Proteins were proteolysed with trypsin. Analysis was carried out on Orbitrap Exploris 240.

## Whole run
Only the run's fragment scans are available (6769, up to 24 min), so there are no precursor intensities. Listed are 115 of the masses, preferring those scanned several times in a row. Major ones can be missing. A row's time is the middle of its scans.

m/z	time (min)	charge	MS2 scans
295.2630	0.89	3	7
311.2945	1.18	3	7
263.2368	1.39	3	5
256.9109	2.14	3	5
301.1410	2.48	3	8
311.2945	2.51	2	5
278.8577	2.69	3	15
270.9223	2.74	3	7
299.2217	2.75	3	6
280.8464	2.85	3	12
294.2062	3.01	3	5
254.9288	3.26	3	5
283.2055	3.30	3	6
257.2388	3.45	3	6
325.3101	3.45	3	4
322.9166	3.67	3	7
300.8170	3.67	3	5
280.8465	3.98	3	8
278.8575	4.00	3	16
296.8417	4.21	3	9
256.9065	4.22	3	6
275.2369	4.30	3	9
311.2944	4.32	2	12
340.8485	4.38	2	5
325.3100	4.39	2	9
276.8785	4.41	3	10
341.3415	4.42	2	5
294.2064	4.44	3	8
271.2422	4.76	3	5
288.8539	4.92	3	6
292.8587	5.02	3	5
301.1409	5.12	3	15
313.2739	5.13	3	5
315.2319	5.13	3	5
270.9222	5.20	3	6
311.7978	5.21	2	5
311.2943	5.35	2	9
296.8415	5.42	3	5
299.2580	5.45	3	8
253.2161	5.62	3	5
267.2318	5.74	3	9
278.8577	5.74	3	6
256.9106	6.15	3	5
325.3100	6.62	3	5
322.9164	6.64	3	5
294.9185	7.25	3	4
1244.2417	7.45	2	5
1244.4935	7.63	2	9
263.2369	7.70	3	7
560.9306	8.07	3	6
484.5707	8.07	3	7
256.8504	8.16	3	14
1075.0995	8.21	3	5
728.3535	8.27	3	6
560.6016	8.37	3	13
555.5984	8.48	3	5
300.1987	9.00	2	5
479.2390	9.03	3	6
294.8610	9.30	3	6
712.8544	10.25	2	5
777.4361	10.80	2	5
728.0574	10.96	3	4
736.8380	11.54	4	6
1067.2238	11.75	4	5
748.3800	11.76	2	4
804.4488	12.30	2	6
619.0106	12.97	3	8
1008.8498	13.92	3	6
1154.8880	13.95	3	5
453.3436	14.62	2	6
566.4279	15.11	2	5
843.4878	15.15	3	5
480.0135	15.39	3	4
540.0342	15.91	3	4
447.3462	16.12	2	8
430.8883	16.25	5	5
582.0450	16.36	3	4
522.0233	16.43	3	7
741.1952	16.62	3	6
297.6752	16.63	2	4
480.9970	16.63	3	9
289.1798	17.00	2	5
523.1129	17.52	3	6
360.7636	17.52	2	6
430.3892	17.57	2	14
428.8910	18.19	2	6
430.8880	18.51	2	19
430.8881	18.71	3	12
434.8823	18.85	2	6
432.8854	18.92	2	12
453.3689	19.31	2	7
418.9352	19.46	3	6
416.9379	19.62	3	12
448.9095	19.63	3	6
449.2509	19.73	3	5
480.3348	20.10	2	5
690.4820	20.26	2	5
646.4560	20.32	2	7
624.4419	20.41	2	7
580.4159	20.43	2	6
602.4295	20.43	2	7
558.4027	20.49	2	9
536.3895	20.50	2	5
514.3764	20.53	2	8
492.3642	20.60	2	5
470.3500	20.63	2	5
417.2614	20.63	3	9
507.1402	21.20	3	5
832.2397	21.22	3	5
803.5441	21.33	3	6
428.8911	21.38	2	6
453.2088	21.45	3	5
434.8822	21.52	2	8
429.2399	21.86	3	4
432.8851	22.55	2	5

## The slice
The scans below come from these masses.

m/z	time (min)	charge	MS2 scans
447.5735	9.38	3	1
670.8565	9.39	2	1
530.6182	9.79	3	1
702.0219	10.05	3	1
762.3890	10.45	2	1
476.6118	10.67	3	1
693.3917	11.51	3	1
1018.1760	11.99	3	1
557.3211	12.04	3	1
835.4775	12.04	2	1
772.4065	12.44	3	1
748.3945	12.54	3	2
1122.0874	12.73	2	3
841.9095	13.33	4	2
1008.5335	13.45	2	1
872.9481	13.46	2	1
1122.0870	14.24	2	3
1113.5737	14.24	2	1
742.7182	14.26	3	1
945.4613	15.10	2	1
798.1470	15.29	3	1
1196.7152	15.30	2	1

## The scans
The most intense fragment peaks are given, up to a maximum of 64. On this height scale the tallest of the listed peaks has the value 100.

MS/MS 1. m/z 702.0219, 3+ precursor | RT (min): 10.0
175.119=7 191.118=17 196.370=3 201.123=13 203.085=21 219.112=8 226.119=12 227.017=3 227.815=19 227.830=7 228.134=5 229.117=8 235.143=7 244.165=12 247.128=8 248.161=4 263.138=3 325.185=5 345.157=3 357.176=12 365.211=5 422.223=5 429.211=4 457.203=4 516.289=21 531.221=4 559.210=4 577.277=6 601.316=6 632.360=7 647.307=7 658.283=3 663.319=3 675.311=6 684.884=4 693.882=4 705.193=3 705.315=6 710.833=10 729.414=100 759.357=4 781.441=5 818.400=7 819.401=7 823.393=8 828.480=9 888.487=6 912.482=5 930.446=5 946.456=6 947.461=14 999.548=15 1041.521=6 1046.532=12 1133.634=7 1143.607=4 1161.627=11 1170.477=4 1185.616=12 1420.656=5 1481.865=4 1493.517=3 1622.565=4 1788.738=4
ID: VYAGTEHPHTAQQPQVLDI (prob. 75%)
Peak assignments:
175.119=7 [?] 191.118=17 [?] 196.370=3 [?] 201.123=13 [?] 203.085=21 [?] 219.112=8 [?] 226.119=12 [?] 227.017=3 [?] 227.815=19 [?] 227.830=7 [?] 228.134=5 [?] 229.117=8 [y2-H2O] 235.143=7 [a2] 244.165=12 [?] 247.128=8 [y2] 248.161=4 [?] 263.138=3 [b2] 325.185=5 [?] 345.157=3 [?] 357.176=12 [?] 365.211=5 [?] 422.223=5 [?] 429.211=4 [?] 457.203=4 [?] 516.289=21 [?] 531.221=4 [?] 559.210=4 [?] 577.277=6 [?] 601.316=6 [?] 632.360=7 [?] 647.307=7 [?] 658.283=3 [?] 663.319=3 [?] 675.311=6 [?] 684.884=4 [?] 693.882=4 [?] 705.193=3 [?] 705.315=6 [?] 710.833=10 [b13(2+)] 729.414=100 [?] 759.357=4 [b14(2+)] 781.441=5 [?] 818.400=7 [?] 819.401=7 [?] 823.393=8 [b15(2+)] 828.480=9 [?] 888.487=6 [?] 912.482=5 [?] 930.446=5 [?] 946.456=6 [?] 947.461=14 [?] 999.548=15 [?] 1041.521=6 [?] 1046.532=12 [?] 1133.634=7 [?] 1143.607=4 [?] 1161.627=11 [?] 1170.477=4 [?] 1185.616=12 [?] 1420.656=5 [b13] 1481.865=4 [?] 1493.517=3 [?] 1622.565=4 [?] 1788.738=4 [?]
Likely also present: AFGEGNVPPLSSTK [z=2] - 219.112 is b2, 248.161 is y2, 422.223 is y4, 632.360 is y6, 675.311 is b7, 729.414 is y7, 828.480 is y8, 999.548 is y10, 1185.616 is y12

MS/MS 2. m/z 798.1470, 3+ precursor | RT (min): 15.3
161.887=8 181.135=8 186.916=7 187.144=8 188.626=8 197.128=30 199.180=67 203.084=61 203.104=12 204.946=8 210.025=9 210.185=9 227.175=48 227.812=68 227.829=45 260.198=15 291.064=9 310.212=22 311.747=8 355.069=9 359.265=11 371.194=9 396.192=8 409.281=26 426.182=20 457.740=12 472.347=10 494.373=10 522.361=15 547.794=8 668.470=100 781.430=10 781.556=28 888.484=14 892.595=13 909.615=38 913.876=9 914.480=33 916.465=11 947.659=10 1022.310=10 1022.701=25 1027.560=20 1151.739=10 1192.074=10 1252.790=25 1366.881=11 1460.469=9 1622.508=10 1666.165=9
ID: IIMGSVAQNLLTELQIPVLVIK (prob. 99%)
Peak assignments:
161.887=8 [?] 181.135=8 [?] 186.916=7 [?] 187.144=8 [?] 188.626=8 [?] 197.128=30 [internal PV] 199.180=67 [a2] 203.084=61 [?] 203.104=12 [?] 204.946=8 [?] 210.025=9 [?] 210.185=9 [?] 227.175=48 [b2] 227.812=68 [?] 227.829=45 [?] 260.198=15 [y2] 291.064=9 [?] 310.212=22 [internal IPV] 311.747=8 [?] 355.069=9 [?] 359.265=11 [y3] 371.194=9 [internal ELQ] 396.192=8 [?] 409.281=26 [internal PVLV] 426.182=20 [?] 457.740=12 [?] 472.347=10 [y4] 494.373=10 [?] 522.361=15 [?] 547.794=8 [?] 668.470=100 [y6] 781.430=10 [?] 781.556=28 [y7] 888.484=14 [?] 892.595=13 [y8-NH3] 909.615=38 [y8] 913.876=9 [?] 914.480=33 [b9] 916.465=11 [?] 947.659=10 [?] 1022.310=10 [?] 1022.701=25 [y9] 1027.560=20 [b10] 1151.739=10 [y10] 1192.074=10 [?] 1252.790=25 [y11] 1366.881=11 [?] 1460.469=9 [?] 1622.508=10 [?] 1666.165=9 [?]

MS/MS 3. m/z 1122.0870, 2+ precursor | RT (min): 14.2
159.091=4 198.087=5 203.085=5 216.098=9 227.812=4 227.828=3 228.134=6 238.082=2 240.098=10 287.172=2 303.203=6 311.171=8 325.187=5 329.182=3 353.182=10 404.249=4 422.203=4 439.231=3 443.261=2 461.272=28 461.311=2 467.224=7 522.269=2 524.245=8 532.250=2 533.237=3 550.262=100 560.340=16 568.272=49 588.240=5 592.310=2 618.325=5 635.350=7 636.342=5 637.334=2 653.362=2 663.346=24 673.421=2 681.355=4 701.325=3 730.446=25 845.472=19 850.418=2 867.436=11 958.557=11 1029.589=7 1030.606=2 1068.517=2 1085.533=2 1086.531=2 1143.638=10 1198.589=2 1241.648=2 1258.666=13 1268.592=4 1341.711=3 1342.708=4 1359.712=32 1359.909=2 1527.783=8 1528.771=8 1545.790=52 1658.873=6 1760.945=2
ID: QQLNTIWTDNAIDGLVGTGVK (prob. 99%)
Peak assignments:
159.091=4 [immonium W] 198.087=5 [internal NT-H2O] 203.085=5 [?] 216.098=9 [internal NT] 227.812=4 [?] 227.828=3 [?] 228.134=6 [internal LN] 238.082=2 [?] 240.098=10 [b2-NH3] 287.172=2 [?] 303.203=6 [y3] 311.171=8 [internal LNT-H2O] 325.187=5 [?] 329.182=3 [internal LNT] 353.182=10 [b3-NH3] 404.249=4 [y4] 422.203=4 [?] 439.231=3 [?] 443.261=2 [y5-H2O] 461.272=28 [y5] 461.311=2 [?] 467.224=7 [b4-NH3] 522.269=2 [?] 524.245=8 [?] 532.250=2 [?] 533.237=3 [?] 550.262=100 [?] 560.340=16 [y6] 568.272=49 [b5-NH3] 588.240=5 [?] 592.310=2 [?] 618.325=5 [?] 635.350=7 [?] 636.342=5 [?] 637.334=2 [?] 653.362=2 [?] 663.346=24 [?] 673.421=2 [y7] 681.355=4 [b6-NH3] 701.325=3 [?] 730.446=25 [y8] 845.472=19 [y9] 850.418=2 [?] 867.436=11 [b7-NH3] 958.557=11 [y10] 1029.589=7 [y11] 1030.606=2 [?] 1068.517=2 [?] 1085.533=2 [?] 1086.531=2 [?] 1143.638=10 [y12] 1198.589=2 [?] 1241.648=2 [?] 1258.666=13 [y13] 1268.592=4 [b11-NH3] 1341.711=3 [y14-H2O] 1342.708=4 [y14-H2O 13C] 1359.712=32 [y14] 1359.909=2 [?] 1527.783=8 [y15-H2O] 1528.771=8 [y15-NH3] 1545.790=52 [y15] 1658.873=6 [y16] 1760.945=2 [?]

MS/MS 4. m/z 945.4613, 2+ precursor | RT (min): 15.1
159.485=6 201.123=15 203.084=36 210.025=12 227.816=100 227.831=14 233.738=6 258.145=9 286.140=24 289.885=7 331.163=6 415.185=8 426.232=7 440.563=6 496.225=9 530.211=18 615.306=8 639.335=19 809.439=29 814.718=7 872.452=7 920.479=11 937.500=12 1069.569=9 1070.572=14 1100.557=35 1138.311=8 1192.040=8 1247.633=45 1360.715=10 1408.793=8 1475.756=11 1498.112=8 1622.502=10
ID: DGLEDIFYQGLSEYLK (prob. 99%)
Peak assignments:
159.485=6 [?] 201.123=15 [internal LS] 203.084=36 [?] 210.025=12 [?] 227.816=100 [?] 227.831=14 [?] 233.738=6 [?] 258.145=9 [a3] 286.140=24 [b3] 289.885=7 [?] 331.163=6 [?] 415.185=8 [b4] 426.232=7 [?] 440.563=6 [?] 496.225=9 [?] 530.211=18 [b5] 615.306=8 [?] 639.335=19 [y5] 809.439=29 [y7] 814.718=7 [?] 872.452=7 [?] 920.479=11 [y8-NH3] 937.500=12 [y8] 1069.569=9 [?] 1070.572=14 [?] 1100.557=35 [y9] 1138.311=8 [?] 1192.040=8 [?] 1247.633=45 [y10] 1360.715=10 [y11] 1408.793=8 [?] 1475.756=11 [y12] 1498.112=8 [?] 1622.502=10 [?]

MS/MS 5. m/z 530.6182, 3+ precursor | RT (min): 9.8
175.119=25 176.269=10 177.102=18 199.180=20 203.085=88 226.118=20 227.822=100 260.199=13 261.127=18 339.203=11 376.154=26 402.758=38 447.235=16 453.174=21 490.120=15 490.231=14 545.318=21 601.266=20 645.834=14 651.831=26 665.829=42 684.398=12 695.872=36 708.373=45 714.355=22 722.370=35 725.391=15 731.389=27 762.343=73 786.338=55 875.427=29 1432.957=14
ID: GAADAERDIRGFALK (prob. 90%)
Peak assignments:
175.119=25 [?] 176.269=10 [?] 177.102=18 [?] 199.180=20 [?] 203.085=88 [?] 226.118=20 [?] 227.822=100 [?] 260.199=13 [y2] 261.127=18 [?] 339.203=11 [?] 376.154=26 [?] 402.758=38 [y7(2+)] 447.235=16 [?] 453.174=21 [?] 490.120=15 [?] 490.231=14 [?] 545.318=21 [?] 601.266=20 [?] 645.834=14 [?] 651.831=26 [?] 665.829=42 [b13(2+)] 684.398=12 [?] 695.872=36 [y12(2+)] 708.373=45 [?] 714.355=22 [?] 722.370=35 [b14(2+)] 725.391=15 [?] 731.389=27 [y13(2+)] 762.343=73 [?] 786.338=55 [b8] 875.427=29 [?] 1432.957=14 [?]

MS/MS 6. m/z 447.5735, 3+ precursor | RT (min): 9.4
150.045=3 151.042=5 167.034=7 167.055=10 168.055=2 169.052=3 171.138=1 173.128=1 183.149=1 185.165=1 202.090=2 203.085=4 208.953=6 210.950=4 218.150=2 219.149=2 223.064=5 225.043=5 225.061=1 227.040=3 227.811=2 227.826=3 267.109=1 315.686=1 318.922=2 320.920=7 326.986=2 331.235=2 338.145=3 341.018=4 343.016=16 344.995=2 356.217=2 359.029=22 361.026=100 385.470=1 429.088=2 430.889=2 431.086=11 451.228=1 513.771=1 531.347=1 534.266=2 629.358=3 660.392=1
ID: EHAITEESLLAK (prob. 90%)
Peak assignments:
150.045=3 [?] 151.042=5 [?] 167.034=7 [?] 167.055=10 [?] 168.055=2 [?] 169.052=3 [?] 171.138=1 [?] 173.128=1 [?] 183.149=1 [?] 185.165=1 [?] 202.090=2 [?] 203.085=4 [?] 208.953=6 [?] 210.950=4 [?] 218.150=2 [y2] 219.149=2 [?] 223.064=5 [?] 225.043=5 [?] 225.061=1 [?] 227.040=3 [?] 227.811=2 [?] 227.826=3 [?] 267.109=1 [b2] 315.686=1 [?] 318.922=2 [?] 320.920=7 [?] 326.986=2 [?] 331.235=2 [y3] 338.145=3 [b3] 341.018=4 [?] 343.016=16 [?] 344.995=2 [?] 356.217=2 [?] 359.029=22 [?] 361.026=100 [?] 385.470=1 [?] 429.088=2 [?] 430.889=2 [?] 431.086=11 [?] 451.228=1 [b4] 513.771=1 [?] 531.347=1 [y5] 534.266=2 [b5-H2O] 629.358=3 [?] 660.392=1 [y6]

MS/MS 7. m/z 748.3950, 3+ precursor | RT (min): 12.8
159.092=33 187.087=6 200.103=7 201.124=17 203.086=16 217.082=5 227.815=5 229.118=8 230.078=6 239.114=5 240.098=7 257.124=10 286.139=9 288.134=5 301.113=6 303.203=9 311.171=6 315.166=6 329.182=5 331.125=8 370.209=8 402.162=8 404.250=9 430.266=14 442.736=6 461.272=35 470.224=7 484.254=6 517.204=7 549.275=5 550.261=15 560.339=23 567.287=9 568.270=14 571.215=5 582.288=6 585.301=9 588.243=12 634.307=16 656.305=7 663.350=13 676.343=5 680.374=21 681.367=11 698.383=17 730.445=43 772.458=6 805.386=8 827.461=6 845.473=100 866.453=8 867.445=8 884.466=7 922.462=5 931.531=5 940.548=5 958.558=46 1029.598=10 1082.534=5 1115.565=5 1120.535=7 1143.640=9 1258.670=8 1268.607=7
Same neutral mass as scan 3, in a different charge state. The peaks in common include scan 3's y5, y6, y8, y9, y10, y11, y12 and y13.
ID: QQLNTIWTDNAIDGLVGTGVK (prob. 99%)
Peak assignments:
159.092=33 [immonium W] 187.087=6 [?] 200.103=7 [?] 201.124=17 [internal ID-CO] 203.086=16 [?] 217.082=5 [internal TD] 227.815=5 [?] 229.118=8 [internal ID] 230.078=6 [internal DN] 239.114=5 [b2-H2O] 240.098=7 [b2-NH3] 257.124=10 [b2] 286.139=9 [internal IDG] 288.134=5 [internal WT] 301.113=6 [internal DNA] 303.203=9 [y3] 311.171=6 [internal LNT-H2O] 315.166=6 [internal VGTG] 329.182=5 [internal LNT] 331.125=8 [internal TDN] 370.209=8 [b3] 402.162=8 [internal TDNA] 404.250=9 [y4] 430.266=14 [?] 442.736=6 [?] 461.272=35 [y5] 470.224=7 [?] 484.254=6 [b4] 517.204=7 [internal WTDN] 549.275=5 [?] 550.261=15 [?] 560.339=23 [y6] 567.287=9 [b5-H2O] 568.270=14 [b5-NH3] 571.215=5 [?] 582.288=6 [?] 585.301=9 [b5] 588.243=12 [?] 634.307=16 [?] 656.305=7 [?] 663.350=13 [?] 676.343=5 [?] 680.374=21 [b6-H2O] 681.367=11 [?] 698.383=17 [b6] 730.445=43 [y8] 772.458=6 [?] 805.386=8 [?] 827.461=6 [y9-H2O] 845.473=100 [y9] 866.453=8 [b7-H2O] 867.445=8 [b7-NH3] 884.466=7 [b7] 922.462=5 [?] 931.531=5 [?] 940.548=5 [y10-H2O] 958.558=46 [y10] 1029.598=10 [y11] 1082.534=5 [b9-H2O] 1115.565=5 [?] 1120.535=7 [?] 1143.640=9 [y12] 1258.670=8 [y13] 1268.607=7 [?]

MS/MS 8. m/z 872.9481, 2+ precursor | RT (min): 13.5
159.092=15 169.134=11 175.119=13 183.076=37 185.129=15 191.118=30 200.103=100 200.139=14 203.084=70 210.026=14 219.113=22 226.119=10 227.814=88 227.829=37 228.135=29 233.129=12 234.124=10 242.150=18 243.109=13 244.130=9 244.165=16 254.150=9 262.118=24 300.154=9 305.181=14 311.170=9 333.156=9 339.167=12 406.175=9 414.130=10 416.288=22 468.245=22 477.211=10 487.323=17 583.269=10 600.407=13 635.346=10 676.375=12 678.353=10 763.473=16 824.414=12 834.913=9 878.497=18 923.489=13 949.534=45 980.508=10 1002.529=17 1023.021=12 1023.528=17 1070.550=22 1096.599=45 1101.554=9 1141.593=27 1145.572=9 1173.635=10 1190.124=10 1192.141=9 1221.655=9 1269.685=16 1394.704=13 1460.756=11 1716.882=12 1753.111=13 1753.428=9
ID: AFTSNQFADYLAGLVK (prob. 99%)
Peak assignments:
159.092=15 [?] 169.134=11 [?] 175.119=13 [?] 183.076=37 [?] 185.129=15 [?] 191.118=30 [a2] 200.103=100 [?] 200.139=14 [?] 203.084=70 [?] 210.026=14 [?] 219.113=22 [b2] 226.119=10 [?] 227.814=88 [?] 227.829=37 [?] 228.135=29 [?] 233.129=12 [?] 234.124=10 [?] 242.150=18 [?] 243.109=13 [?] 244.130=9 [?] 244.165=16 [?] 254.150=9 [?] 262.118=24 [?] 300.154=9 [?] 305.181=14 [?] 311.170=9 [?] 333.156=9 [?] 339.167=12 [?] 406.175=9 [?] 414.130=10 [?] 416.288=22 [y4] 468.245=22 [?] 477.211=10 [?] 487.323=17 [y5] 583.269=10 [?] 600.407=13 [y6] 635.346=10 [?] 676.375=12 [?] 678.353=10 [?] 763.473=16 [y7] 824.414=12 [?] 834.913=9 [?] 878.497=18 [y8] 923.489=13 [?] 949.534=45 [y9] 980.508=10 [?] 1002.529=17 [?] 1023.021=12 [?] 1023.528=17 [?] 1070.550=22 [?] 1096.599=45 [y10] 1101.554=9 [?] 1141.593=27 [?] 1145.572=9 [?] 1173.635=10 [?] 1190.124=10 [?] 1192.141=9 [?] 1221.655=9 [?] 1269.685=16 [?] 1394.704=13 [?] 1460.756=11 [?] 1716.882=12 [?] 1753.111=13 [?] 1753.428=9 [?]
Likely also present: AQLNFSGAIADNFKAFVQLDYSAK [z=3] - 200.103 is b2, 305.181 is y3, 468.245 is y4, 583.269 is y5, 824.414 is y7, 1070.550 is y9, 1141.593 is y10, 1269.685 is y11

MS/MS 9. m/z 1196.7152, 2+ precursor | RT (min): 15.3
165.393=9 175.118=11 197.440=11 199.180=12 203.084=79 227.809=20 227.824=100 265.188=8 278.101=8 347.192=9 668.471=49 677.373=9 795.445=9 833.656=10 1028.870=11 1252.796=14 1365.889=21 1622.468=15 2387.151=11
ID: IIMGSVAQNLLTELQIPVLVIK (prob. 60%)
Peak assignments:
165.393=9 [?] 175.118=11 [?] 197.440=11 [?] 199.180=12 [a2] 203.084=79 [?] 227.809=20 [?] 227.824=100 [?] 265.188=8 [?] 278.101=8 [?] 347.192=9 [?] 668.471=49 [y6] 677.373=9 [?] 795.445=9 [?] 833.656=10 [?] 1028.870=11 [?] 1252.796=14 [y11] 1365.889=21 [y12] 1622.468=15 [?] 2387.151=11 [?]

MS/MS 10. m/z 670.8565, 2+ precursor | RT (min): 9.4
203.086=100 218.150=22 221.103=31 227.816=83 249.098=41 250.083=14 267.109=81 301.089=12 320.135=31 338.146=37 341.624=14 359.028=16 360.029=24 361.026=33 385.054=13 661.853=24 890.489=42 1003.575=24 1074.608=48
The same neutral mass as scan 6, at another charge and at about the same time. Shared peaks include that scan's b2, b3 and y2.
ID: EHAITEESLLAK (prob. 90%)
Peak assignments:
203.086=100 [?] 218.150=22 [y2] 221.103=31 [?] 227.816=83 [?] 249.098=41 [b2-H2O] 250.083=14 [?] 267.109=81 [b2] 301.089=12 [?] 320.135=31 [b3-H2O] 338.146=37 [b3] 341.624=14 [?] 359.028=16 [?] 360.029=24 [?] 361.026=33 [?] 385.054=13 [?] 661.853=24 [prec-H2O(2+)] 890.489=42 [y8] 1003.575=24 [y9] 1074.608=48 [y10]

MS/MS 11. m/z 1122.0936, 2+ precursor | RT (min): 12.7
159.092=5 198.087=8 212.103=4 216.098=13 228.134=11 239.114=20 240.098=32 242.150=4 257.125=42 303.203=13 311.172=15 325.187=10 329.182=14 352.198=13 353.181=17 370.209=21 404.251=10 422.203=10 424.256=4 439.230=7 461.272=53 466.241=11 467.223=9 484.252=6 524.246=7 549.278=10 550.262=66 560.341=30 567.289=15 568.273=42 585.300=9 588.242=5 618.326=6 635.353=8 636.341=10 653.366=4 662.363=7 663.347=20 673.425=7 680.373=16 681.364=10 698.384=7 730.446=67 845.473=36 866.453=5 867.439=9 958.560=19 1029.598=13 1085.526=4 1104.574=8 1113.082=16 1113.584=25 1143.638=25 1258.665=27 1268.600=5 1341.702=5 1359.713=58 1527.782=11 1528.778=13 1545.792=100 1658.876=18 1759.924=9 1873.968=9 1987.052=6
Same neutral mass as scan 7, at another charge and at about the same time. The peaks in common include scan 7's y5, y6, y8, y9, y10, y11, y12 and y13.
ID: QQLNTIWTDNAIDGLVGTGVK (prob. 99%)
Peak assignments:
159.092=5 [immonium W] 198.087=8 [internal NT-H2O] 212.103=4 [?] 216.098=13 [internal NT] 228.134=11 [internal LN] 239.114=20 [b2-H2O] 240.098=32 [b2-NH3] 242.150=4 [internal QL] 257.125=42 [b2] 303.203=13 [y3] 311.172=15 [internal LNT-H2O] 325.187=10 [?] 329.182=14 [internal LNT] 352.198=13 [b3-H2O] 353.181=17 [b3-NH3] 370.209=21 [b3] 404.251=10 [y4] 422.203=10 [?] 424.256=4 [?] 439.230=7 [?] 461.272=53 [y5] 466.241=11 [b4-H2O] 467.223=9 [b4-NH3] 484.252=6 [b4] 524.246=7 [?] 549.278=10 [?] 550.262=66 [?] 560.341=30 [y6] 567.289=15 [b5-H2O] 568.273=42 [b5-NH3] 585.300=9 [b5] 588.242=5 [?] 618.326=6 [?] 635.353=8 [?] 636.341=10 [?] 653.366=4 [?] 662.363=7 [?] 663.347=20 [?] 673.425=7 [y7] 680.373=16 [b6-H2O] 681.364=10 [b6-NH3] 698.384=7 [b6] 730.446=67 [y8] 845.473=36 [y9] 866.453=5 [b7-H2O] 867.439=9 [b7-NH3] 958.560=19 [y10] 1029.598=13 [y11] 1085.526=4 [?] 1104.574=8 [?] 1113.082=16 [prec-H2O(2+)] 1113.584=25 [prec-NH3(2+)] 1143.638=25 [y12] 1258.665=27 [y13] 1268.600=5 [b11-NH3] 1341.702=5 [y14-H2O] 1359.713=58 [y14] 1527.782=11 [y15-H2O] 1528.778=13 [y15-NH3] 1545.792=100 [y15] 1658.876=18 [y16] 1759.924=9 [y17] 1873.968=9 [y18] 1987.052=6 [y19]

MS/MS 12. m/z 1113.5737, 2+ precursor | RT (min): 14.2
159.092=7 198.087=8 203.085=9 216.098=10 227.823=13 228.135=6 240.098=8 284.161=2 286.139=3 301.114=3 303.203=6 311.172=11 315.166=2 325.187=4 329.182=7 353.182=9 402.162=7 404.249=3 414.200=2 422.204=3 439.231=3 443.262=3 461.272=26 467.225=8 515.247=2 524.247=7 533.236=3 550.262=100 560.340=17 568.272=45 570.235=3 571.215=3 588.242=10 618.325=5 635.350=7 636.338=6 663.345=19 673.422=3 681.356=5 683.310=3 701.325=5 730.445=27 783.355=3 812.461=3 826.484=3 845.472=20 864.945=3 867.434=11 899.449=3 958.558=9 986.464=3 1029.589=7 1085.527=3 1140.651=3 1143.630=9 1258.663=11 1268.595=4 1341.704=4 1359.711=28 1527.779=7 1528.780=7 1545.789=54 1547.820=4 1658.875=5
Relative to scan 3, this peptide measures about 17.03 Da lighter. The peaks in common include scan 3's y9, y10, y11, y12, y13, y14, y15 and y16.
ID: [Gln->pyro-Glu]-QQLNTIWTDNAIDGLVGTGVK (prob. 99%)
Peak assignments:
159.092=7 [immonium W] 198.087=8 [internal NT-H2O] 203.085=9 [?] 216.098=10 [internal NT] 227.823=13 [?] 228.135=6 [internal LN] 240.098=8 [b2] 284.161=2 [?] 286.139=3 [internal IDG] 301.114=3 [internal DNA] 303.203=6 [y3] 311.172=11 [internal LNT-H2O] 315.166=2 [internal VGTG] 325.187=4 [a3] 329.182=7 [internal LNT] 353.182=9 [b3] 402.162=7 [internal TDNA] 404.249=3 [y4] 414.200=2 [internal DNAI] 422.204=3 [?] 439.231=3 [a4] 443.262=3 [y5-H2O] 461.272=26 [y5] 467.225=8 [b4] 515.247=2 [?] 524.247=7 [?] 533.236=3 [?] 550.262=100 [b5-H2O] 560.340=17 [y6] 568.272=45 [b5] 570.235=3 [?] 571.215=3 [?] 588.242=10 [?] 618.325=5 [?] 635.350=7 [?] 636.338=6 [?] 663.345=19 [b6-H2O] 673.422=3 [y7] 681.356=5 [b6] 683.310=3 [?] 701.325=5 [?] 730.445=27 [y8] 783.355=3 [?] 812.461=3 [?] 826.484=3 [?] 845.472=20 [y9] 864.945=3 [?] 867.434=11 [b7] 899.449=3 [?] 958.558=9 [y10] 986.464=3 [?] 1029.589=7 [y11] 1085.527=3 [?] 1140.651=3 [?] 1143.630=9 [y12] 1258.663=11 [y13] 1268.595=4 [b11] 1341.704=4 [y14-H2O] 1359.711=28 [y14] 1527.779=7 [y15-H2O] 1528.780=7 [y15-H2O 13C] 1545.789=54 [y15] 1547.820=4 [?] 1658.875=5 [y16]

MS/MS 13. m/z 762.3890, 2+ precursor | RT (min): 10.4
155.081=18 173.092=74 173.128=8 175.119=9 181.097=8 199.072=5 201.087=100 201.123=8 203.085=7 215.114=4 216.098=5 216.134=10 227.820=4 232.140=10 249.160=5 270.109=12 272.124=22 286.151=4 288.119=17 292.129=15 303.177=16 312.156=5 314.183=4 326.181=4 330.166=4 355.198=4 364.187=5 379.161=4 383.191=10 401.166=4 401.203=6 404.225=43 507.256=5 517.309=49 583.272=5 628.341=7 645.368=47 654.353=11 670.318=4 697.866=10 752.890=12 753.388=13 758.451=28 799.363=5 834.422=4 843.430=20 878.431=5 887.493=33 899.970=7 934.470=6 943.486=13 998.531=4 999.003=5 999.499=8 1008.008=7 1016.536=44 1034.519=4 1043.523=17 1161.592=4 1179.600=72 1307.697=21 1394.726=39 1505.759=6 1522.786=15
ID: EVVYVGDVVGTGSSR (prob. 45%)
Peak assignments:
155.081=18 [?] 173.092=74 [?] 173.128=8 [?] 175.119=9 [y1] 181.097=8 [?] 199.072=5 [?] 201.087=100 [?] 201.123=8 [a2] 203.085=7 [?] 215.114=4 [?] 216.098=5 [?] 216.134=10 [?] 227.820=4 [?] 232.140=10 [?] 249.160=5 [?] 270.109=12 [?] 272.124=22 [?] 286.151=4 [?] 288.119=17 [?] 292.129=15 [?] 303.177=16 [?] 312.156=5 [?] 314.183=4 [?] 326.181=4 [?] 330.166=4 [?] 355.198=4 [?] 364.187=5 [?] 379.161=4 [?] 383.191=10 [?] 401.166=4 [?] 401.203=6 [?] 404.225=43 [?] 507.256=5 [y5] 517.309=49 [?] 583.272=5 [?] 628.341=7 [?] 645.368=47 [?] 654.353=11 [?] 670.318=4 [?] 697.866=10 [y14(2+)] 752.890=12 [?] 753.388=13 [prec-H2O(2+)] 758.451=28 [?] 799.363=5 [?] 834.422=4 [?] 843.430=20 [b8-H2O] 878.431=5 [?] 887.493=33 [?] 899.970=7 [?] 934.470=6 [y10] 943.486=13 [?] 998.531=4 [?] 999.003=5 [?] 999.499=8 [b10-H2O] 1008.008=7 [?] 1016.536=44 [?] 1034.519=4 [?] 1043.523=17 [?] 1161.592=4 [?] 1179.600=72 [?] 1307.697=21 [?] 1394.726=39 [y14] 1505.759=6 [?] 1522.786=15 [?]

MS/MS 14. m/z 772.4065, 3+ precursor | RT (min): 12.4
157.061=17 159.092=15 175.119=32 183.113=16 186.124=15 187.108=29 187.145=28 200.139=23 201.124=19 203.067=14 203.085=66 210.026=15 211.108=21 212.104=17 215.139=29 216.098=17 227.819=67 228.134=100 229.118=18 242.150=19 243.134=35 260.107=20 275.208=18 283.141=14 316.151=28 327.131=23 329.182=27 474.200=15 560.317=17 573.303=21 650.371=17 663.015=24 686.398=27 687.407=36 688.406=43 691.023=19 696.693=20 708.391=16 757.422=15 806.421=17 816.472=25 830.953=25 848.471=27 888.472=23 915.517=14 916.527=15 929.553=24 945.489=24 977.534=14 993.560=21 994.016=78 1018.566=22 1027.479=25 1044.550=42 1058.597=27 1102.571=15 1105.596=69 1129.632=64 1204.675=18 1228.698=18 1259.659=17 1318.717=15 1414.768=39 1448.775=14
ID: INTPNDFVDAVAELQKNTVAR (prob. 99%)
Peak assignments:
157.061=17 [?] 159.092=15 [?] 175.119=32 [y1] 183.113=16 [internal TV-H2O] 186.124=15 [?] 187.108=29 [?] 187.145=28 [?] 200.139=23 [a2] 201.124=19 [internal TV] 203.067=14 [?] 203.085=66 [?] 210.026=15 [?] 211.108=21 [b2-NH3] 212.104=17 [internal PN] 215.139=29 [internal EL-CO] 216.098=17 [internal NT] 227.819=67 [?] 228.134=100 [b2] 229.118=18 [?] 242.150=19 [internal LQ] 243.134=35 [internal EL] 260.107=20 [?] 275.208=18 [?] 283.141=14 [?] 316.151=28 [?] 327.131=23 [internal PND] 329.182=27 [b3] 474.200=15 [internal PNDF] 560.317=17 [y5] 573.303=21 [?] 650.371=17 [y12(2+)] 663.015=24 [y18(3+)] 686.398=27 [?] 687.407=36 [?] 688.406=43 [y6] 691.023=19 [?] 696.693=20 [y19(3+)] 708.391=16 [?] 757.422=15 [y14(2+)] 806.421=17 [?] 816.472=25 [y7] 830.953=25 [y15(2+)] 848.471=27 [?] 888.472=23 [y16(2+)] 915.517=14 [?] 916.527=15 [?] 929.553=24 [y8] 945.489=24 [y17(2+)] 977.534=14 [?] 993.560=21 [?] 994.016=78 [y18(2+)] 1018.566=22 [?] 1027.479=25 [?] 1044.550=42 [y19(2+)] 1058.597=27 [y9] 1102.571=15 [?] 1105.596=69 [?] 1129.632=64 [y10] 1204.675=18 [?] 1228.698=18 [y11] 1259.659=17 [?] 1318.717=15 [?] 1414.768=39 [y13] 1448.775=14 [?]

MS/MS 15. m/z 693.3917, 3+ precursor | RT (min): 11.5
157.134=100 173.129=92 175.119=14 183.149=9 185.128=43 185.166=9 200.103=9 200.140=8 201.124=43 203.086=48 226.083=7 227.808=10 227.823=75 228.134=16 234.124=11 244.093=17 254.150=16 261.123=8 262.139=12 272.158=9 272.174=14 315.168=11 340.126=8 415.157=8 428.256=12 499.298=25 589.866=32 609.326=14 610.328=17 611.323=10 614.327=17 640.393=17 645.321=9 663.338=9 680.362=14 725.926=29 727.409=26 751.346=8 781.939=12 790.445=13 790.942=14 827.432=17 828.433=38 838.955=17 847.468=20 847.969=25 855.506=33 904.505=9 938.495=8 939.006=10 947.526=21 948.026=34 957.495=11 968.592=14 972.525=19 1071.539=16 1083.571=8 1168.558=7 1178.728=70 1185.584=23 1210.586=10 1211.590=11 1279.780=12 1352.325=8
ID: AISLNEGNTPLIKLDNIPR (prob. 99%)
Peak assignments:
157.134=100 [a2] 173.129=92 [internal IS-CO] 175.119=14 [y1] 183.149=9 [?] 185.128=43 [b2] 185.166=9 [?] 200.103=9 [?] 200.140=8 [internal LN-CO] 201.124=43 [internal IS] 203.086=48 [?] 226.083=7 [internal NE-H2O] 227.808=10 [?] 227.823=75 [?] 228.134=16 [internal LN] 234.124=11 [?] 244.093=17 [internal NE] 254.150=16 [b3-H2O] 261.123=8 [?] 262.139=12 [?] 272.158=9 [b3] 272.174=14 [y2] 315.168=11 [internal SLN] 340.126=8 [?] 415.157=8 [internal NEGN] 428.256=12 [y7(2+)] 499.298=25 [y4] 589.866=32 [y10(2+)] 609.326=14 [?] 610.328=17 [b6-H2O] 611.323=10 [?] 614.327=17 [y5] 640.393=17 [y11(2+)] 645.321=9 [?] 663.338=9 [?] 680.362=14 [?] 725.926=29 [y13(2+)] 727.409=26 [y6] 751.346=8 [?] 781.939=12 [b15-NH3(2+)] 790.445=13 [b15(2+)] 790.942=14 [b15(2+) 13C] 827.432=17 [?] 828.433=38 [?] 838.955=17 [b16-NH3(2+)] 847.468=20 [b16(2+)] 847.969=25 [b16(2+) 13C] 855.506=33 [y7] 904.505=9 [?] 938.495=8 [?] 939.006=10 [y17-NH3(2+)] 947.526=21 [y17(2+)] 948.026=34 [y17(2+) 13C] 957.495=11 [?] 968.592=14 [y8] 972.525=19 [?] 1071.539=16 [?] 1083.571=8 [?] 1168.558=7 [?] 1178.728=70 [y10] 1185.584=23 [?] 1210.586=10 [?] 1211.590=11 [?] 1279.780=12 [y11] 1352.325=8 [?]

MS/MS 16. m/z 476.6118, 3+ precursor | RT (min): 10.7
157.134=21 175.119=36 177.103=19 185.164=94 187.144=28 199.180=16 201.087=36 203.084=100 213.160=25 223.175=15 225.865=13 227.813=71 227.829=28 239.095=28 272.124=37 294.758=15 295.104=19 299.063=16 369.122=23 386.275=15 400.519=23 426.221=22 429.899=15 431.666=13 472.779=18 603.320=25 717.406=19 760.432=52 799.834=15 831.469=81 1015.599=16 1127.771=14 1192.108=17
ID: LVAEAIASQLEKR (prob. 99%)
Peak assignments:
157.134=21 [?] 175.119=36 [y1] 177.103=19 [?] 185.164=94 [a2] 187.144=28 [?] 199.180=16 [?] 201.087=36 [?] 203.084=100 [?] 213.160=25 [b2] 223.175=15 [?] 225.865=13 [?] 227.813=71 [?] 227.829=28 [?] 239.095=28 [?] 272.124=37 [internal AEA] 294.758=15 [?] 295.104=19 [?] 299.063=16 [?] 369.122=23 [?] 386.275=15 [?] 400.519=23 [?] 426.221=22 [?] 429.899=15 [?] 431.666=13 [?] 472.779=18 [y8(2+)] 603.320=25 [?] 717.406=19 [?] 760.432=52 [y6] 799.834=15 [?] 831.469=81 [y7] 1015.599=16 [y9] 1127.771=14 [?] 1192.108=17 [?]

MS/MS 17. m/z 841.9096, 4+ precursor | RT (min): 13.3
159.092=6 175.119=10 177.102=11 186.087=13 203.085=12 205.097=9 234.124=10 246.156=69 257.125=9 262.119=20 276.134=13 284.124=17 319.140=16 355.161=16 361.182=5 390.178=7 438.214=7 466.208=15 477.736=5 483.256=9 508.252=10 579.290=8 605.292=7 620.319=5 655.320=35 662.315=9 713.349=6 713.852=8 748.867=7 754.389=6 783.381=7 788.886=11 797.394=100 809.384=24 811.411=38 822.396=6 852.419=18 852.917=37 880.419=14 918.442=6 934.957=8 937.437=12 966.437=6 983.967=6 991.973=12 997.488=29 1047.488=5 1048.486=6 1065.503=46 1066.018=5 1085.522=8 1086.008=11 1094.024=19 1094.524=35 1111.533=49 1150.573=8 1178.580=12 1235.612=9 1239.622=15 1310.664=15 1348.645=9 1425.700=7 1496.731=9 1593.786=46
ID: VKDDFGFAGQIGFNFQPADAKNWGVFFDAR (prob. 99%)
Peak assignments:
159.092=6 [immonium W] 175.119=10 [y1] 177.102=11 [internal FG-CO] 186.087=13 [internal GQ] 203.085=12 [?] 205.097=9 [internal FG] 234.124=10 [internal FN-CO] 246.156=69 [y2] 257.125=9 [internal AGQ] 262.119=20 [internal FN] 276.134=13 [internal FQ] 284.124=17 [internal PAD] 319.140=16 [internal GFN] 355.161=16 [internal PADA] 361.182=5 [y3] 390.178=7 [internal NFQ] 438.214=7 [?] 466.208=15 [internal GFNF] 477.736=5 [?] 483.256=9 [internal PADAK] 508.252=10 [y4] 579.290=8 [?] 605.292=7 [b5] 620.319=5 [y10(2+)] 655.320=35 [y5] 662.315=9 [b6] 713.349=6 [y12(2+)] 713.852=8 [y12(2+) 13C] 748.867=7 [b14(2+)] 754.389=6 [y6] 783.381=7 [?] 788.886=11 [y14-NH3(2+)] 797.394=100 [y14(2+)] 809.384=24 [b7] 811.411=38 [y7] 822.396=6 [b15(2+)] 852.419=18 [y15-H2O(2+)] 852.917=37 [y15-NH3(2+)] 880.419=14 [b8] 918.442=6 [?] 934.957=8 [b17(2+)] 937.437=12 [b9] 966.437=6 [?] 983.967=6 [?] 991.973=12 [y17(2+)] 997.488=29 [y8] 1047.488=5 [b10-H2O] 1048.486=6 [b10-NH3] 1065.503=46 [b10] 1066.018=5 [?] 1085.522=8 [y19-NH3(2+)] 1086.008=11 [?] 1094.024=19 [y19(2+)] 1094.524=35 [y19(2+) 13C] 1111.533=49 [y9] 1150.573=8 [y20(2+)] 1178.580=12 [b11] 1235.612=9 [b12] 1239.622=15 [y10] 1310.664=15 [y11] 1348.645=9 [?] 1425.700=7 [y12] 1496.731=9 [b14] 1593.786=46 [y14]

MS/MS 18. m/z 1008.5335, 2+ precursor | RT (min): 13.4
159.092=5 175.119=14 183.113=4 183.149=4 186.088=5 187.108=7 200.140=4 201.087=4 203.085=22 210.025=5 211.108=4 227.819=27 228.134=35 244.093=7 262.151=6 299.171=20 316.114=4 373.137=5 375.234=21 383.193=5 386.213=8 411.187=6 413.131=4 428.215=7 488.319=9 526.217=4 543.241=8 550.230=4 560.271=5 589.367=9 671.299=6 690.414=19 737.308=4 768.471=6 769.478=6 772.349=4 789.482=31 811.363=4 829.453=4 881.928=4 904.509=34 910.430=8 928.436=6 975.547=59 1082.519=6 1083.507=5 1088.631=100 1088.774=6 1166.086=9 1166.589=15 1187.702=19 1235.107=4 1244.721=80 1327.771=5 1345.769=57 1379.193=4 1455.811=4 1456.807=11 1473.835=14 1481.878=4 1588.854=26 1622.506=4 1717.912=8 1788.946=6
ID: LNAEDQTGVLADVTTILSR (prob. 99%)
Peak assignments:
159.092=5 [?] 175.119=14 [y1] 183.113=4 [?] 183.149=4 [?] 186.088=5 [internal NA] 187.108=7 [?] 200.140=4 [a2] 201.087=4 [internal AE] 203.085=22 [?] 210.025=5 [?] 211.108=4 [b2-NH3] 227.819=27 [?] 228.134=35 [b2] 244.093=7 [internal DQ] 262.151=6 [y2] 299.171=20 [b3] 316.114=4 [internal AED] 373.137=5 [internal EDQ] 375.234=21 [y3] 383.193=5 [?] 386.213=8 [?] 411.187=6 [b4-NH3] 413.131=4 [?] 428.215=7 [b4] 488.319=9 [y4] 526.217=4 [b5-NH3] 543.241=8 [b5] 550.230=4 [?] 560.271=5 [?] 589.367=9 [y5] 671.299=6 [b6] 690.414=19 [y6] 737.308=4 [?] 768.471=6 [?] 769.478=6 [?] 772.349=4 [b7] 789.482=31 [y7] 811.363=4 [b8-H2O] 829.453=4 [?] 881.928=4 [?] 904.509=34 [y8] 910.430=8 [b9-H2O] 928.436=6 [b9] 975.547=59 [y9] 1082.519=6 [?] 1083.507=5 [?] 1088.631=100 [y10] 1088.774=6 [?] 1166.086=9 [?] 1166.589=15 [?] 1187.702=19 [y11] 1235.107=4 [?] 1244.721=80 [y12] 1327.771=5 [?] 1345.769=57 [y13] 1379.193=4 [?] 1455.811=4 [y14-H2O] 1456.807=11 [y14-NH3] 1473.835=14 [y14] 1481.878=4 [?] 1588.854=26 [y15] 1622.506=4 [?] 1717.912=8 [?] 1788.946=6 [y17]

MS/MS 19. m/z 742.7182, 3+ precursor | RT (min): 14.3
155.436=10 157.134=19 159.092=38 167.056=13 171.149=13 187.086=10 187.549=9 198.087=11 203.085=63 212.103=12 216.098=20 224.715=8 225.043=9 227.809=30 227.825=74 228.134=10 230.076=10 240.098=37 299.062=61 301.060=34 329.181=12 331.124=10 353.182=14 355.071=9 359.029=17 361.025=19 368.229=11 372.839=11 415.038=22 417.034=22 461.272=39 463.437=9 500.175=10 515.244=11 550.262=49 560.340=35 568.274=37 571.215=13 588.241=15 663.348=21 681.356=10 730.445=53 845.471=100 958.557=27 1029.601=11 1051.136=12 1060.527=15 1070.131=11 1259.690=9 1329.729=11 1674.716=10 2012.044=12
The same neutral mass as scan 12, at another charge and at about the same time. Recurring here: that scan's b5, b6, y5, y6, y8, y9, y10 and y11.
ID: [Gln->pyro-Glu]-QQLNTIWTDNAIDGLVGTGVK (prob. 99%)
Peak assignments:
155.436=10 [?] 157.134=19 [?] 159.092=38 [immonium W] 167.056=13 [?] 171.149=13 [?] 187.086=10 [?] 187.549=9 [?] 198.087=11 [internal NT-H2O] 203.085=63 [?] 212.103=12 [a2] 216.098=20 [internal NT] 224.715=8 [?] 225.043=9 [?] 227.809=30 [?] 227.825=74 [?] 228.134=10 [internal LN] 230.076=10 [internal DN] 240.098=37 [b2] 299.062=61 [?] 301.060=34 [?] 329.181=12 [internal LNT] 331.124=10 [internal TDN] 353.182=14 [b3] 355.071=9 [?] 359.029=17 [?] 361.025=19 [?] 368.229=11 [?] 372.839=11 [?] 415.038=22 [?] 417.034=22 [?] 461.272=39 [y5] 463.437=9 [?] 500.175=10 [?] 515.244=11 [?] 550.262=49 [b5-H2O] 560.340=35 [y6] 568.274=37 [b5] 571.215=13 [?] 588.241=15 [?] 663.348=21 [b6-H2O] 681.356=10 [b6] 730.445=53 [y8] 845.471=100 [y9] 958.557=27 [y10] 1029.601=11 [y11] 1051.136=12 [?] 1060.527=15 [?] 1070.131=11 [?] 1259.690=9 [?] 1329.729=11 [?] 1674.716=10 [?] 2012.044=12 [?]

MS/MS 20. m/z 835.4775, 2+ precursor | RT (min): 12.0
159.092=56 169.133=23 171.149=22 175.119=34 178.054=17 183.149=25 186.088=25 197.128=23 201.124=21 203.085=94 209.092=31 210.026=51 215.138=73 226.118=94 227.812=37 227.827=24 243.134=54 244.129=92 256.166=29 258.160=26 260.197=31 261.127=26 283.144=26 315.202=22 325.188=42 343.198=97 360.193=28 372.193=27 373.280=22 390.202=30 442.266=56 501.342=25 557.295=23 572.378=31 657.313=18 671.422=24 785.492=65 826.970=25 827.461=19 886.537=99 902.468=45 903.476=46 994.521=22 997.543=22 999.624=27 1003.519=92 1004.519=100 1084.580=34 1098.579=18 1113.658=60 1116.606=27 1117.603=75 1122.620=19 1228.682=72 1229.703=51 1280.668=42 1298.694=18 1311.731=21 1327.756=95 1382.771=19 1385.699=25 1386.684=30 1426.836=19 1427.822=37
ID: DKVVDNLTGGVAQLLK (prob. 99%)
Peak assignments:
159.092=56 [?] 169.133=23 [?] 171.149=22 [?] 175.119=34 [?] 178.054=17 [?] 183.149=25 [?] 186.088=25 [?] 197.128=23 [internal LT-H2O] 201.124=21 [?] 203.085=94 [?] 209.092=31 [?] 210.026=51 [?] 215.138=73 [internal LT] 226.118=94 [b2-H2O] 227.812=37 [?] 227.827=24 [?] 243.134=54 [?] 244.129=92 [b2] 256.166=29 [?] 258.160=26 [?] 260.197=31 [y2] 261.127=26 [?] 283.144=26 [?] 315.202=22 [a3] 325.188=42 [b3-H2O] 343.198=97 [b3] 360.193=28 [?] 372.193=27 [?] 373.280=22 [y3] 390.202=30 [?] 442.266=56 [b4] 501.342=25 [y4] 557.295=23 [b5] 572.378=31 [y5] 657.313=18 [?] 671.422=24 [?] 785.492=65 [y8] 826.970=25 [prec-NH3(2+)] 827.461=19 [?] 886.537=99 [y9] 902.468=45 [?] 903.476=46 [?] 994.521=22 [?] 997.543=22 [?] 999.624=27 [y10] 1003.519=92 [?] 1004.519=100 [?] 1084.580=34 [?] 1098.579=18 [b11] 1113.658=60 [y11] 1116.606=27 [?] 1117.603=75 [?] 1122.620=19 [?] 1228.682=72 [y12] 1229.703=51 [?] 1280.668=42 [b13-NH3] 1298.694=18 [?] 1311.731=21 [?] 1327.756=95 [y13] 1382.771=19 [?] 1385.699=25 [?] 1386.684=30 [?] 1426.836=19 [y14] 1427.822=37 [?]

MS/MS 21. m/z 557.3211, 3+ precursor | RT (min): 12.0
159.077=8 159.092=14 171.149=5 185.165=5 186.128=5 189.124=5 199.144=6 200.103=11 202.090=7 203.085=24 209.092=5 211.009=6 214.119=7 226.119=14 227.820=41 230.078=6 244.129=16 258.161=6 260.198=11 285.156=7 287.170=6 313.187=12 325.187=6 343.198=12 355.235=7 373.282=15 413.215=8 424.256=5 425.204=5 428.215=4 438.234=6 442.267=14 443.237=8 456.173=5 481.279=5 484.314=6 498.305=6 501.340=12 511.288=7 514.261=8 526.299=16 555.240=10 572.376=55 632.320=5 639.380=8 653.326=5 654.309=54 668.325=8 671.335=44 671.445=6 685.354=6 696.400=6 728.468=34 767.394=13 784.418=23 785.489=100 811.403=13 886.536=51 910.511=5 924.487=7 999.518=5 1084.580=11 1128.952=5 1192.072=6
Same neutral mass as scan 20, in a different charge state and at about the same time. Recurring here: that scan's b3, b4, y2, y3, y4, y5, y8 and y9.
ID: DKVVDNLTGGVAQLLK (prob. 99%)
Peak assignments:
159.077=8 [internal TG] 159.092=14 [?] 171.149=5 [internal VV-CO] 185.165=5 [?] 186.128=5 [?] 189.124=5 [?] 199.144=6 [internal VV] 200.103=11 [internal AQ] 202.090=7 [?] 203.085=24 [?] 209.092=5 [?] 211.009=6 [?] 214.119=7 [internal GGV] 226.119=14 [b2-H2O] 227.820=41 [?] 230.078=6 [internal DN] 244.129=16 [b2] 258.161=6 [?] 260.198=11 [y2] 285.156=7 [internal GGVA] 287.170=6 [?] 313.187=12 [internal AQL] 325.187=6 [b3-H2O] 343.198=12 [b3] 355.235=7 [internal QLL] 373.282=15 [y3] 413.215=8 [?] 424.256=5 [b4-H2O] 425.204=5 [?] 428.215=4 [internal VVDN] 438.234=6 [?] 442.267=14 [b4] 443.237=8 [b8(2+)] 456.173=5 [?] 481.279=5 [?] 484.314=6 [y4-NH3] 498.305=6 [?] 501.340=12 [y4] 511.288=7 [?] 514.261=8 [?] 526.299=16 [?] 555.240=10 [?] 572.376=55 [y5] 632.320=5 [?] 639.380=8 [?] 653.326=5 [b6-H2O] 654.309=54 [b6-NH3] 668.325=8 [?] 671.335=44 [b6] 671.445=6 [y6] 685.354=6 [?] 696.400=6 [?] 728.468=34 [y7] 767.394=13 [b7-NH3] 784.418=23 [b7] 785.489=100 [y8] 811.403=13 [?] 886.536=51 [y9] 910.511=5 [?] 924.487=7 [b9-H2O] 999.518=5 [b10] 1084.580=11 [?] 1128.952=5 [?] 1192.072=6 [?]

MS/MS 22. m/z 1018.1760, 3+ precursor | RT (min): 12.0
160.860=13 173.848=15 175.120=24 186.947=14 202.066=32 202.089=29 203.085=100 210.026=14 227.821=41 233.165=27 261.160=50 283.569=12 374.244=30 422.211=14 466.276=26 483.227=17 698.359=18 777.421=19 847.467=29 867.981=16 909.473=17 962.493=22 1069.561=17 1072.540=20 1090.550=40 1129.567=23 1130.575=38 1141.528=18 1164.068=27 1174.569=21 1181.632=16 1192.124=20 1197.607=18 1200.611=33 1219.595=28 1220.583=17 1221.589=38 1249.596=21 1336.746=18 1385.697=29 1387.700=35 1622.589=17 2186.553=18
ID: AVHNYLTVGNQIGYSTIMQDASVTVNTR (prob. 90%)
Peak assignments:
160.860=13 [?] 173.848=15 [?] 175.120=24 [y1] 186.947=14 [?] 202.066=32 [?] 202.089=29 [?] 203.085=100 [?] 210.026=14 [?] 227.821=41 [?] 233.165=27 [?] 261.160=50 [?] 283.569=12 [?] 374.244=30 [?] 422.211=14 [b4] 466.276=26 [?] 483.227=17 [?] 698.359=18 [b6] 777.421=19 [?] 847.467=29 [y8] 867.981=16 [?] 909.473=17 [?] 962.493=22 [y9] 1069.561=17 [b10] 1072.540=20 [y10-H2O] 1090.550=40 [y10] 1129.567=23 [?] 1130.575=38 [?] 1141.528=18 [?] 1164.068=27 [?] 1174.569=21 [?] 1181.632=16 [?] 1192.124=20 [?] 1197.607=18 [b11] 1200.611=33 [?] 1219.595=28 [?] 1220.583=17 [?] 1221.589=38 [y11] 1249.596=21 [?] 1336.746=18 [?] 1385.697=29 [?] 1387.700=35 [?] 1622.589=17 [?] 2186.553=18 [?]

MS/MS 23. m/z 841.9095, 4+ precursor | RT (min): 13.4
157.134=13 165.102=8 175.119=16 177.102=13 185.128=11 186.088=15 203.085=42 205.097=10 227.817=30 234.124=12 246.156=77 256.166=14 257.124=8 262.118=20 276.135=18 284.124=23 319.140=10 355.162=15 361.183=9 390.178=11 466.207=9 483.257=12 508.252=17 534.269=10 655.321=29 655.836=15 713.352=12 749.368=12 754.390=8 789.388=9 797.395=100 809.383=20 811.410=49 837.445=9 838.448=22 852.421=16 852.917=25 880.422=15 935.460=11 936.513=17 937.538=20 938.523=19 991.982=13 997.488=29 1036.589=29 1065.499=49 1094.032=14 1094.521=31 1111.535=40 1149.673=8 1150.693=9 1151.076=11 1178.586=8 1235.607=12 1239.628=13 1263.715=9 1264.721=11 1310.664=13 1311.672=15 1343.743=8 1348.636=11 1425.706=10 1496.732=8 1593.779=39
The same precursor as scan 17 and at about the same time. The peaks in common include that scan's y10, y11, y12, y12(2+), y14, y14(2+), y17(2+) and y19(2+).
ID: VKDDFGFAGQIGFNFQPADAKNWGVFFDAR (prob. 99%)
Peak assignments:
157.134=13 [?] 165.102=8 [?] 175.119=16 [y1] 177.102=13 [internal FG-CO] 185.128=11 [?] 186.088=15 [internal GQ] 203.085=42 [?] 205.097=10 [internal FG] 227.817=30 [?] 234.124=12 [internal FN-CO] 246.156=77 [y2] 256.166=14 [?] 257.124=8 [internal AGQ] 262.118=20 [internal FN] 276.135=18 [internal FQ] 284.124=23 [internal PAD] 319.140=10 [internal GFN] 355.162=15 [internal PADA] 361.183=9 [y3] 390.178=11 [internal NFQ] 466.207=9 [internal GFNF] 483.257=12 [internal PADAK] 508.252=17 [y4] 534.269=10 [?] 655.321=29 [y5] 655.836=15 [y11(2+)] 713.352=12 [y12(2+)] 749.368=12 [?] 754.390=8 [y6] 789.388=9 [?] 797.395=100 [y14(2+)] 809.383=20 [b7] 811.410=49 [y7] 837.445=9 [?] 838.448=22 [?] 852.421=16 [y15-H2O(2+)] 852.917=25 [y15-NH3(2+)] 880.422=15 [b8] 935.460=11 [?] 936.513=17 [?] 937.538=20 [?] 938.523=19 [?] 991.982=13 [y17(2+)] 997.488=29 [y8] 1036.589=29 [?] 1065.499=49 [b10] 1094.032=14 [y19(2+)] 1094.521=31 [?] 1111.535=40 [y9] 1149.673=8 [?] 1150.693=9 [?] 1151.076=11 [?] 1178.586=8 [b11] 1235.607=12 [b12] 1239.628=13 [y10] 1263.715=9 [?] 1264.721=11 [?] 1310.664=13 [y11] 1311.672=15 [y11 13C] 1343.743=8 [?] 1348.636=11 [?] 1425.706=10 [y12] 1496.732=8 [b14] 1593.779=39 [y14]

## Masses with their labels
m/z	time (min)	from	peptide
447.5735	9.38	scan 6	EHAITEESLLAK
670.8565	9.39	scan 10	EHAITEESLLAK
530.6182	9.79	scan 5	GAADAERDIRGFALK
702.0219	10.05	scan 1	VYAGTEHPHTAQQPQVLDI (uncertain)
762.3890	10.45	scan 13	EVVYVGDVVGTGSSR (only a guess)
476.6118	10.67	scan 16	LVAEAIASQLEKR
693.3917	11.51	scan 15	AISLNEGNTPLIKLDNIPR
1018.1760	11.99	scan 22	AVHNYLTVGNQIGYSTIMQDASVTVNTR
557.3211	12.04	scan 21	DKVVDNLTGGVAQLLK
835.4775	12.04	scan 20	DKVVDNLTGGVAQLLK
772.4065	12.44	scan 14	INTPNDFVDAVAELQKNTVAR
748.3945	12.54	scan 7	QQLNTIWTDNAIDGLVGTGVK
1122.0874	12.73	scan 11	QQLNTIWTDNAIDGLVGTGVK
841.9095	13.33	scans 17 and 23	VKDDFGFAGQIGFNFQPADAKNWGVFFDAR
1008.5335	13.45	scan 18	LNAEDQTGVLADVTTILSR
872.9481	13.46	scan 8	AFTSNQFADYLAGLVK
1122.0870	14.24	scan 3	QQLNTIWTDNAIDGLVGTGVK
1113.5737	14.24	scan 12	[Gln->pyro-Glu]-QQLNTIWTDNAIDGLVGTGVK
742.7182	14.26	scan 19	[Gln->pyro-Glu]-QQLNTIWTDNAIDGLVGTGVK
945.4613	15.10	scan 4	DGLEDIFYQGLSEYLK
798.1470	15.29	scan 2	IIMGSVAQNLLTELQIPVLVIK
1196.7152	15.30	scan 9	IIMGSVAQNLLTELQIPVLVIK (uncertain)